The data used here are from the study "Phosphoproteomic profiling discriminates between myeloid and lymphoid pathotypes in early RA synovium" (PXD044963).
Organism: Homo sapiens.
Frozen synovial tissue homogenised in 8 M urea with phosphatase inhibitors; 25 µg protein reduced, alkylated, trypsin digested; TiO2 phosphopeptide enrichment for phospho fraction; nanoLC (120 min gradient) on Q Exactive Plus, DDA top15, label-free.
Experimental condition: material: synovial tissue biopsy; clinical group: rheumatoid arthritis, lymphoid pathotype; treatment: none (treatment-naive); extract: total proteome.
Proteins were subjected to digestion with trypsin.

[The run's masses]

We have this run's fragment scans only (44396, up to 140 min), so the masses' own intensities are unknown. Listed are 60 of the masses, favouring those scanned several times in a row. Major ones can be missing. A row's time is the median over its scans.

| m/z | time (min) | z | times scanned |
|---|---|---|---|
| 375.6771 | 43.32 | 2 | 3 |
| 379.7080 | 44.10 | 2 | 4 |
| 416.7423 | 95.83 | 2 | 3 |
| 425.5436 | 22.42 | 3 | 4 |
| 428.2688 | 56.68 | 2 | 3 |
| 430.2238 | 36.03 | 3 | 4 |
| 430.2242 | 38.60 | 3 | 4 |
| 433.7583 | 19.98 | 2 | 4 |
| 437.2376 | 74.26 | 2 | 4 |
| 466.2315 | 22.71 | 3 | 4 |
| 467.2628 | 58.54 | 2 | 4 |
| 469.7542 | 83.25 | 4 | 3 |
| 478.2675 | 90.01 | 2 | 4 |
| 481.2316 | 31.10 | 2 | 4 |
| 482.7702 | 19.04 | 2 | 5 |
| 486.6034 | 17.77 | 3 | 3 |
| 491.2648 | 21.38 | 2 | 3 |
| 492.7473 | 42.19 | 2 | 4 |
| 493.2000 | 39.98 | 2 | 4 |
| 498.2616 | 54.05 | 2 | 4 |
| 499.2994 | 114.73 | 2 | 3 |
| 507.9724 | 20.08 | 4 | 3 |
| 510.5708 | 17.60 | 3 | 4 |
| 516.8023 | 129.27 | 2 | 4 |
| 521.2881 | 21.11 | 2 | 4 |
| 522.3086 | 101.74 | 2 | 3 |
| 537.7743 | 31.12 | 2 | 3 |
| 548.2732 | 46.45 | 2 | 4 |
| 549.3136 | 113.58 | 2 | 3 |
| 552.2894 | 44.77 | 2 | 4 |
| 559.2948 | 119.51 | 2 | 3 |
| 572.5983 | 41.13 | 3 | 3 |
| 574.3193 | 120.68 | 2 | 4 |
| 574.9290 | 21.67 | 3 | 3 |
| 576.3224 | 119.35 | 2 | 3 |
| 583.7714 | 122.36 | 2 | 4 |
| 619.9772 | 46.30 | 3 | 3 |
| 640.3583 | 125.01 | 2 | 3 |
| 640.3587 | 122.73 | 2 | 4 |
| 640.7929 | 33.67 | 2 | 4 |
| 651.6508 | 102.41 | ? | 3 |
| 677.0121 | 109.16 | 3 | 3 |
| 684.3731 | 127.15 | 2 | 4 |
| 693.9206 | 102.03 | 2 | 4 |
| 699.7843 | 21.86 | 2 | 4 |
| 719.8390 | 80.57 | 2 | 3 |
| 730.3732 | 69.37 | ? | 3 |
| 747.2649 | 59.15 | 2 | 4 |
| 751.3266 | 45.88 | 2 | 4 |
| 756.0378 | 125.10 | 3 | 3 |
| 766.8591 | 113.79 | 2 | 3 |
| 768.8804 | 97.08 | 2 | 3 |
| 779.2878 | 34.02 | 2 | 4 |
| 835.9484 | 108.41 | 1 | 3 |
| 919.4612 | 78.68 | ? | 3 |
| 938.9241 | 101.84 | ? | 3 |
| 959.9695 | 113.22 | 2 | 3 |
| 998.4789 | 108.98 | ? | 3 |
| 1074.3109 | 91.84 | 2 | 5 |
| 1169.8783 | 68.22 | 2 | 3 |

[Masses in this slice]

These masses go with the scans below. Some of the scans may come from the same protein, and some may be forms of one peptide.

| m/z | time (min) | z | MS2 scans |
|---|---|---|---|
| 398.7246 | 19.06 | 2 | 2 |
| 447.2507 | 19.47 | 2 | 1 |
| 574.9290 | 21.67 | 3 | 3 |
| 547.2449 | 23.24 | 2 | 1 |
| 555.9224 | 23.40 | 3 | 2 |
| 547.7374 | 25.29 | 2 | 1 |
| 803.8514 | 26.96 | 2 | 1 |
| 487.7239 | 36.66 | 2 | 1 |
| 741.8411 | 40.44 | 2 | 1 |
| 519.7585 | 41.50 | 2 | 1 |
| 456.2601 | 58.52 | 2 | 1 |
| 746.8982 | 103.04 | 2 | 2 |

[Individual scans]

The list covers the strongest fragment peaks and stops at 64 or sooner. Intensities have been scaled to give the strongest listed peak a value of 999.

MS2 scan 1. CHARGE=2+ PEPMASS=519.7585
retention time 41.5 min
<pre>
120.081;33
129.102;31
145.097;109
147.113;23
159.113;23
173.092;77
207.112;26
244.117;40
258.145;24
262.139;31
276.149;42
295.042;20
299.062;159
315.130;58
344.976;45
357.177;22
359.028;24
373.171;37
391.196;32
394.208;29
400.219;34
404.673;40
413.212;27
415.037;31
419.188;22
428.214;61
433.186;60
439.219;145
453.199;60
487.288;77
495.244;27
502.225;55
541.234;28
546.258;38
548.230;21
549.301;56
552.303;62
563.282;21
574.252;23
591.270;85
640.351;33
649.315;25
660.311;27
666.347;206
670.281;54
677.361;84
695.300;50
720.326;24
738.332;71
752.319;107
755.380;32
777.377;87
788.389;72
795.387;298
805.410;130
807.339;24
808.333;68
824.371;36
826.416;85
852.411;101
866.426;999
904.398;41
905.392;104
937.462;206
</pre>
Peak assignments: y1 +K (147.113), y3 +YE (439.219), y4 +L (552.303), y5 +N (666.347), y6 +Q[Deamidated] (795.387), y7 +A (866.426), y8 +A (937.462), b2 +TA (173.092), b4 +AQ[Deamidated] (373.171), y1-H2O (129.102), y2-H2O (258.145), y5-NH3 (649.315), y6-H2O (777.377), a2 (145.097), int(AQ[Deamidated]N) (315.130), int(Q[Deamidated]NL) (357.177), int(NLY) (391.196), int(AQ[Deamidated]NL) (428.214)
Putative peptide: TAAQ[Deamidated]NLYEK
Estimated confidence: high
Protein: Apolipoprotein C-II (APOC2, P02655)

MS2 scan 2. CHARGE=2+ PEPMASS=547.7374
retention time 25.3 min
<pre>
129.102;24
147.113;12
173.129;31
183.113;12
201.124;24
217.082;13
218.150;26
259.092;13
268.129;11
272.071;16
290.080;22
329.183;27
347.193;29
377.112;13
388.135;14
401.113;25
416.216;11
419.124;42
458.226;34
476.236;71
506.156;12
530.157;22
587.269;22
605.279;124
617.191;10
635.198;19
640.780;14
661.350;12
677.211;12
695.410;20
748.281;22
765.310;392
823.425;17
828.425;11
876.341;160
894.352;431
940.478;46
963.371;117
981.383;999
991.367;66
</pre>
Peak assignments: y1 +K (147.113), y2 +A (218.150), y3 +Q[Deamidated] (347.193), y4 +E (476.236), y5 +E (605.279), y6 +C[Carbamidomethyl] (765.310), y7 +E (894.352), y8 +S (981.383), b2 +LS (201.124), b6 (748.281), y1-H2O (129.102), y3-H2O (329.183), y4-H2O (458.226), y5-H2O (587.269), y7-H2O (876.341), y8-H2O (963.371), b2-H2O (183.113), a2 (173.129), int(SE) (217.082), int(EE) (259.092), int(EC[Carbamidomethyl]-H2O) (272.071), int(EC[Carbamidomethyl]) (290.080), int(SEC[Carbamidomethyl]) (377.112), int(EEQ[Deamidated]) (388.135), int(EC[Carbamidomethyl]E-H2O) (401.113), int(EC[Carbamidomethyl]E) (419.124), int(SEC[Carbamidomethyl]E) (506.156)
Putative peptide: LSEC[Carbamidomethyl]EEQ[Deamidated]AK
Estimated confidence: high
Protein: Staphylococcal nuclease domain-containing protein 1 (SND1, Q7KZF4)

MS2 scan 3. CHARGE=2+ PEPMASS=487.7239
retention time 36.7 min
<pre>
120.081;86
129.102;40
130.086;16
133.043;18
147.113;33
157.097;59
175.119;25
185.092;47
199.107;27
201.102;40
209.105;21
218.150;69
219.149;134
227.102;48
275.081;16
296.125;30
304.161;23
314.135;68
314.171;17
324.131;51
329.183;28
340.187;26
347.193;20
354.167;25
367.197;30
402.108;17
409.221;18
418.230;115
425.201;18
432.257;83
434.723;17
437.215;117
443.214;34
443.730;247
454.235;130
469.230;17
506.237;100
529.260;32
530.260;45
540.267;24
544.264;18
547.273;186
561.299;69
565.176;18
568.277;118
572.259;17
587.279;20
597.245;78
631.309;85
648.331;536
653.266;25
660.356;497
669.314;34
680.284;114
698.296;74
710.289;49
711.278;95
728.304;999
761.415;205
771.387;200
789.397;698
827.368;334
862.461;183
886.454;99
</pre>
Peak assignments: y1 +K (147.113), y3 +GY (367.197), y4 +S (454.235), y5 +N (568.277), y6 +C[Carbamidomethyl] (728.304), y7 +V (827.368), y1-H2O (129.102), y1-NH3 (130.086), y6-H2O (710.289), y6-NH3 (711.278), a2 (219.149), imm F (120.081), imm C(cam) (133.043)
Putative peptide: FVC[Carbamidomethyl]NSGYK
Estimated confidence: high
Protein: Complement factor H (CFH, P08603)

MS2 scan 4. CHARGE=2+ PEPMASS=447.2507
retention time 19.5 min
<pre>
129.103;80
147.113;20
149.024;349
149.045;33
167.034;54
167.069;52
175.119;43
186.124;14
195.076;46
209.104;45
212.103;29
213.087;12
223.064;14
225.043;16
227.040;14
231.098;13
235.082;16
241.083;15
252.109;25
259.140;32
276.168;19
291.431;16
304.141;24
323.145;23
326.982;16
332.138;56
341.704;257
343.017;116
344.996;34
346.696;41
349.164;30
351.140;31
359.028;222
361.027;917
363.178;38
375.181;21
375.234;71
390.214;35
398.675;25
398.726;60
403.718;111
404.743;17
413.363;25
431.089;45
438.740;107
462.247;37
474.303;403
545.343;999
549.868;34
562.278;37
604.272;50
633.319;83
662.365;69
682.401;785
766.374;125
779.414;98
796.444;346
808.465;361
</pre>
Peak assignments: y1 +R (175.119), y2 +T (276.168), y3 +V (375.234), y4 +V (474.303), y5 +A (545.343), y6 +H (682.401), y6^2 (341.704), y7 +N (796.444), y7^2 (398.726), b2 +PN (212.103), b3 +H (349.164), y2-NH3 (259.140), y7-NH3 (779.414), y7-NH3^2 (390.214), b2-NH3 (195.076), b3-NH3 (332.138), parent-NH3^2 (438.740), int(HA) (209.104), int(NH) (252.109), int(NHA) (323.145)
Putative peptide: PNHAVVTR
Estimated confidence: high
Protein: Serotransferrin (TF, P02787)

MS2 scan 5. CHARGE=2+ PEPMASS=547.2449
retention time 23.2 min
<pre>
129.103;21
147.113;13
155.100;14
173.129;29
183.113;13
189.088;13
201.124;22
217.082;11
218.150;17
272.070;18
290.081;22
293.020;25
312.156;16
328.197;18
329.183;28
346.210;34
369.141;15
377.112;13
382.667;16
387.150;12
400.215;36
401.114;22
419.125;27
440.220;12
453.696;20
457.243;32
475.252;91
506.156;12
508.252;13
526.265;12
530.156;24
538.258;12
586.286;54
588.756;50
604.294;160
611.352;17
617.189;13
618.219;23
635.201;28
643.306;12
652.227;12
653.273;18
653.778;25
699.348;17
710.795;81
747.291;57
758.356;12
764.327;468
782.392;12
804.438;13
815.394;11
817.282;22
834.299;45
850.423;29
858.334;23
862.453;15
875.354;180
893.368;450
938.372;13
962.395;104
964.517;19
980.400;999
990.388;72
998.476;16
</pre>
Against scan 2, this peptide measures about 0.98 Da lighter. The peaks in common include scan 2's b2, y1 and y2. Moved by the same mass: that scan's y3 to 346.210, y4 to 475.252, y5 to 604.294, y6 to 764.327, y7 to 893.368.
Peak assignments: y1 +K (147.113), y2 +A (218.150), y3 +Q (346.210), y4 +E (475.252), y5 +E (604.294), y6 +C[Carbamidomethyl] (764.327), y6^2 (382.667), y7 +E (893.368), y8 +S (980.400), b2 +LS (201.124), y1-H2O (129.103), y3-H2O (328.197), y3-NH3 (329.183), y4-H2O (457.243), y5-H2O (586.286), y7-H2O (875.354), y8-H2O (962.395), b2-H2O (183.113), b3-H2O (312.156), b7-H2O (858.334), a2 (173.129), int(SE-CO) (189.088), int(SE) (217.082), int(EC[Carbamidomethyl]-H2O) (272.070), int(EC[Carbamidomethyl]) (290.081), int(EEQ-H2O) (369.141), int(SEC[Carbamidomethyl]) (377.112), int(EEQ) (387.150), int(EC[Carbamidomethyl]E-H2O) (401.114), int(EC[Carbamidomethyl]E) (419.125), int(SEC[Carbamidomethyl]E) (506.156)
Putative peptide: LSEC[Carbamidomethyl]EEQAK
Estimated confidence: high
Protein: Staphylococcal nuclease domain-containing protein 1 (SND1, Q7KZF4)

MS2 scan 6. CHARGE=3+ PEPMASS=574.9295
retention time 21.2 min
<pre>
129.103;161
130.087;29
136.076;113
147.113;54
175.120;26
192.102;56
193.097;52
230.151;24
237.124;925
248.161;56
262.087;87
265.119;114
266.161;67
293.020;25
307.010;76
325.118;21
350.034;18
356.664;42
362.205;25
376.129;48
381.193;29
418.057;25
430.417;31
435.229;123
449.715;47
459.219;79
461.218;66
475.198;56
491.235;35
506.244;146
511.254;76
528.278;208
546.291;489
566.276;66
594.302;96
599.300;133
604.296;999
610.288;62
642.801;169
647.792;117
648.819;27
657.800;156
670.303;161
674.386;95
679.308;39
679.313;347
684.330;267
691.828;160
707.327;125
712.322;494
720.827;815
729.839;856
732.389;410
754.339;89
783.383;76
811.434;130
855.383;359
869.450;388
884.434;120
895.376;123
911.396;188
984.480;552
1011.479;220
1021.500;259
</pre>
Peak assignments: y1 +K (147.113), y2 +T (248.161), y3 +N (362.205), y5 +PS (546.291), y6 +K[Carboxymethyl] (732.389), y7 +H (869.450), y7^2 (435.229), y8 +D (984.480), y10^2 +NV (599.300), y11^2 +C[Carbamidomethyl] (679.313), y12^2 +T (729.839), b2 +TY (265.119), y1-H2O (129.103), y1-NH3 (130.087), y2-H2O (230.151), y5-H2O (528.278), y11-H2O^2 (670.303), y12-H2O^2 (720.827), a2 (237.124), int(TC[Carbamidomethyl]) (262.087), int(TC[Carbamidomethyl]N) (376.129), int(TC[Carbamidomethyl]NV) (475.198), imm Y (136.076)
Putative peptide: TYTC[Carbamidomethyl]NVDHK[Carboxymethyl]PSNTK
Estimated confidence: medium
Protein: Immunoglobulin heavy constant gamma 2 (IGHG2, P01859) (or a close relative), if the peptide is right

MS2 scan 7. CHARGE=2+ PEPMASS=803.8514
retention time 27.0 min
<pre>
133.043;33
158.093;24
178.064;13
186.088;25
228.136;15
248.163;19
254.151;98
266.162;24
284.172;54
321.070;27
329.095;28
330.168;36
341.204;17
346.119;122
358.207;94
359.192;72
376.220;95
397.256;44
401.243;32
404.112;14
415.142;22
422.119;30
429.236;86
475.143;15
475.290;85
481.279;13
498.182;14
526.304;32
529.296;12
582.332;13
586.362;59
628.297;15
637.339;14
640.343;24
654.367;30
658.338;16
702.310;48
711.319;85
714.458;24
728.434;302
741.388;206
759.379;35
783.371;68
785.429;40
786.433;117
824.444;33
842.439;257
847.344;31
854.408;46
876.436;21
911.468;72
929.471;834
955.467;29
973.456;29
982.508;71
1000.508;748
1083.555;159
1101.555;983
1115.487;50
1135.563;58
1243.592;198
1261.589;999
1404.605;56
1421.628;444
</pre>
Peak assignments: y2 +HK (284.172), y3 +L (397.256), y4 +E (526.304), y5 +Q (654.367), y6 +S (741.388), y7 +T (842.439), y8 +S (929.471), y9 +A (1000.508), y10 +T (1101.555), y11 +C[Carbamidomethyl] (1261.589), y12 +C[Carbamidomethyl] (1421.628), y12^2 (711.319), b2 +NA (186.088), b3 +C[Carbamidomethyl] (346.119), y2-H2O (266.162), y5-NH3 (637.339), y8-H2O (911.468), y9-H2O (982.508), y10-H2O (1083.555), y11-H2O (1243.592), y12-NH3 (1404.605), y12-H2O^2 (702.310), b3-NH3 (329.095), a2 (158.093), int(C[Carbamidomethyl]C[Carbamidomethyl]) (321.070), int(C[Carbamidomethyl]C[Carbamidomethyl]T) (422.119), imm C(cam) (133.043)
Putative peptide: NAC[Carbamidomethyl]C[Carbamidomethyl]TASTSQELHK
Estimated confidence: high
Protein: Folate receptor beta (FOLR2, P14207) (or a close relative)

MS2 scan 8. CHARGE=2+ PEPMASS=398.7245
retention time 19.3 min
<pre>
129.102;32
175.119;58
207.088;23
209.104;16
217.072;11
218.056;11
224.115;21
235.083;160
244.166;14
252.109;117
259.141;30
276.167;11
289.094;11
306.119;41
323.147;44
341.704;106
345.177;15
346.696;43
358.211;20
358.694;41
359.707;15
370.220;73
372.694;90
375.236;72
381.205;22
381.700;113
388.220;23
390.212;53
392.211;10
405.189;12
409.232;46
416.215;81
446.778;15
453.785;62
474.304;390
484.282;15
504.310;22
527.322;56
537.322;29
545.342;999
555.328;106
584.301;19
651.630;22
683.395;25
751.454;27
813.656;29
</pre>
Compared with scan 4, this peptide measures about 97.05 Da lighter. Recurring here: scan 4's y1, y2, y3, y4, y5 and y6^2. Shifted by that mass: scan 4's b3 to 252.109 (b2 here).
Peak assignments: y1 +R (175.119), y2 +T (276.167), y3 +V (375.236), y4 +V (474.304), y5 +A (545.342), y6^2 +H (341.704), b2 +NH (252.109), b3 +A (323.147), y2-NH3 (259.141), y3-NH3 (358.211), b2-NH3 (235.083), b3-NH3 (306.119), b4-NH3 (405.189), a2 (224.115), parent-NH3^2 (390.212), int(HA) (209.104)
Putative peptide: NHAVVTR
Estimated confidence: high
Protein: Serotransferrin (TF, P02787)

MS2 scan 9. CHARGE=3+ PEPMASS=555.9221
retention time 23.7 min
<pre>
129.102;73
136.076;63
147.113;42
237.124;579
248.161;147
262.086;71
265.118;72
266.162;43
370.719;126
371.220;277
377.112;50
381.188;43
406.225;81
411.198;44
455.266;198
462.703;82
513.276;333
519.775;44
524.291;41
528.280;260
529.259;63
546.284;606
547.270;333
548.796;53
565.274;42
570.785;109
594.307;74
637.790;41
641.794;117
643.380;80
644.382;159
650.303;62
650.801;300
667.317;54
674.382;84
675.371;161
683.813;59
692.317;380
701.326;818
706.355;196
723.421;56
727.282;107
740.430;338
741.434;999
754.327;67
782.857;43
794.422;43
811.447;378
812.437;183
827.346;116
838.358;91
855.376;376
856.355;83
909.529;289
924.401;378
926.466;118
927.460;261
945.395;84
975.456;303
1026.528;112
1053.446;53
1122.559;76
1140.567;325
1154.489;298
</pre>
Peak assignments: y1 +K (147.113), y2 +T (248.161), y5 +PSN (546.284), y6 +K (674.382), y7 +H (811.447), y7^2 (406.225), y8 +D (926.466), y9^2 +V (513.276), y10 +N[Deamidated] (1140.567), y10^2 (570.785), y11^2 +C[Carbamidomethyl] (650.801), y12^2 +T (701.326), y13^2 +Y (782.857), b2 +TY (265.118), y1-H2O (129.102), y5-H2O (528.280), y5-NH3 (529.259), y7-NH3 (794.422), y10-H2O (1122.559), y11-H2O^2 (641.794), y12-H2O^2 (692.317), a2 (237.124), int(TC[Carbamidomethyl]) (262.086), int(HK) (266.162), int(TC[Carbamidomethyl]N[Deamidated]) (377.112), int(DHK) (381.188), imm Y (136.076)
Putative peptide: TYTC[Carbamidomethyl]N[Deamidated]VDHKPSNTK
Estimated confidence: fairly high
Protein: Immunoglobulin heavy constant gamma 2 (IGHG2, P01859) (or a close relative)

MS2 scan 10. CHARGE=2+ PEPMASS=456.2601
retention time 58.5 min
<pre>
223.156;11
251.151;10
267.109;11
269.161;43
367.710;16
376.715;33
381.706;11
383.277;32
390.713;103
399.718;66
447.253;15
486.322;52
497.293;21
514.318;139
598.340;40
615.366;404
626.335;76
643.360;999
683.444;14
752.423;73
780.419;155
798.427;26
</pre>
Peak assignments: y2 +HI (269.161), b3 +RIL (383.277), b4 +M (514.318), b5 +E (643.360), b6 +H (780.419), b6^2 (390.713), y2-H2O (251.151), b4-NH3 (497.293), b5-NH3 (626.335), b6-H2O^2 (381.706), a4 (486.322), a5 (615.366), a6 (752.423), parent-H2O^2 (447.253), int(EH) (267.109)
Putative peptide: RILMEHI
Estimated confidence: fairly high
Protein: Large ribosomal subunit protein eL19 (RPL19, P84098)

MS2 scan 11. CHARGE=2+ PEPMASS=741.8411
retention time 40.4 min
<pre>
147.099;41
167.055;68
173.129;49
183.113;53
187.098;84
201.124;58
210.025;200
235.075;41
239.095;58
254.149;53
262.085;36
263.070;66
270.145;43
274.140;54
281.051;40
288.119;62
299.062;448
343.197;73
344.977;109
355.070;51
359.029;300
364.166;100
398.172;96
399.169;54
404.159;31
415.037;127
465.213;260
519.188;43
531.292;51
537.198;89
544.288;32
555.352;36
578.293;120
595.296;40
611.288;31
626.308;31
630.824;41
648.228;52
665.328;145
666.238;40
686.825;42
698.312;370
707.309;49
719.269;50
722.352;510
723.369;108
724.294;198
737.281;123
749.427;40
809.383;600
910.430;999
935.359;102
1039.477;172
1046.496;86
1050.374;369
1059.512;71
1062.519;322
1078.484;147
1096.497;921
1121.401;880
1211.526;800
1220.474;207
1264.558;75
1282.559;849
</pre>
Peak assignments: y3 +C[Carbamidomethyl]GK (364.166), y4 +T (465.213), y5 +I (578.293), y6 +S (665.328), y7 +G (722.352), y8 +S (809.383), y9 +T (910.430), y10 +E (1039.477), y11 +G (1096.497), y12 +D (1211.526), y13 +A (1282.559), b2 +VT (201.124), y11-H2O (1078.484), y13-H2O (1264.558), b2-H2O (183.113), b3-H2O (254.149), a2 (173.129), int(TC[Carbamidomethyl]) (262.085), int(TAD) (288.119)
Putative peptide: VTADGETSGSITC[Carbamidomethyl]GK
Estimated confidence: high
Protein: Complement factor H (CFH, P08603)

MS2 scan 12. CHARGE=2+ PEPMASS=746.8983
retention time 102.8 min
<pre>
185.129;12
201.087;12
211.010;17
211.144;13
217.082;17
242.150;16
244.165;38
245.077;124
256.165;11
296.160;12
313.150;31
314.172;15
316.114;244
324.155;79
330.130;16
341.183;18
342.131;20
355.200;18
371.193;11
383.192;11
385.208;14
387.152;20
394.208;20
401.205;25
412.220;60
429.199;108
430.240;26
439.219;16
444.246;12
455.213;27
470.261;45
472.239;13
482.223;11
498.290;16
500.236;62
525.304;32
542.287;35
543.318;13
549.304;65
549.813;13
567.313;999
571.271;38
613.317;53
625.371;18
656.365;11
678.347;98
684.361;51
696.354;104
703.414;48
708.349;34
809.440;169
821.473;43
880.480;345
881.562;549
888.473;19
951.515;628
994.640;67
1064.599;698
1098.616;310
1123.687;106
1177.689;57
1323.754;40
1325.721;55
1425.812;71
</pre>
Peak assignments: y2 +PK (244.165), y4 +PE (470.261), y5 +P (567.313), y6 +E (696.354), y7 +L (809.440), y8 +A (880.480), y9 +A (951.515), y10 +L (1064.599), y11 +I (1177.689), b2 +DE (245.077), b3 +A (316.114), b4 +I (429.199), b5 +L (542.287), b6 +A (613.317), b7 +A (684.361), y3-H2O (355.200), y5-H2O (549.304), y6-H2O (678.347), a2 (217.082), a4 (401.205), a7 (656.365), int(AI) (185.129), int(EA) (201.087), int(LAA) (256.165), int(EAI-H2O) (296.160), int(EAI) (314.172), int(EPP) (324.155), int(AALE) (385.208)
Putative peptide: DEAILAALEPPEPK
Estimated confidence: high
Protein: Cell division control protein 42 homolog (CDC42, P60953)

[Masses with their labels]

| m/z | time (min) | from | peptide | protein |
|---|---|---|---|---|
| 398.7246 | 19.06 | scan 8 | NHAVVTR | TF |
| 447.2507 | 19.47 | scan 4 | PNHAVVTR | TF |
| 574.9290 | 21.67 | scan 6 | TYTC[Carbamidomethyl]NVDHK[Carboxymethyl]PSNTK (uncertain) | IGHG2 (or a close relative), if the peptide is right |
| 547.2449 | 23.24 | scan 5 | LSEC[Carbamidomethyl]EEQAK | SND1 |
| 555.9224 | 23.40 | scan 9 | TYTC[Carbamidomethyl]N[Deamidated]VDHKPSNTK | IGHG2 (or a close relative) |
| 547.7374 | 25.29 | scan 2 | LSEC[Carbamidomethyl]EEQ[Deamidated]AK | SND1 |
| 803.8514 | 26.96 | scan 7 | NAC[Carbamidomethyl]C[Carbamidomethyl]TASTSQELHK | FOLR2 (or a close relative) |
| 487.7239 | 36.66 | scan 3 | FVC[Carbamidomethyl]NSGYK | CFH |
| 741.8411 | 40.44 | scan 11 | VTADGETSGSITC[Carbamidomethyl]GK | CFH |
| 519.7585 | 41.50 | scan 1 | TAAQ[Deamidated]NLYEK | APOC2 |
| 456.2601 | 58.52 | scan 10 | RILMEHI | RPL19 |
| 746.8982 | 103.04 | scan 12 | DEAILAALEPPEPK | CDC42 |

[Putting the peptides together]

- Scans 3 and 11: 2 peptides of Complement factor H (CFH, P08603). These scans cover residues 176-183 and 482-496 of its 1231 residues.
- Scans 4 and 8: 2 peptides of Serotransferrin (TF, P02787). These scans cover residues 602-609 of its 698 residues.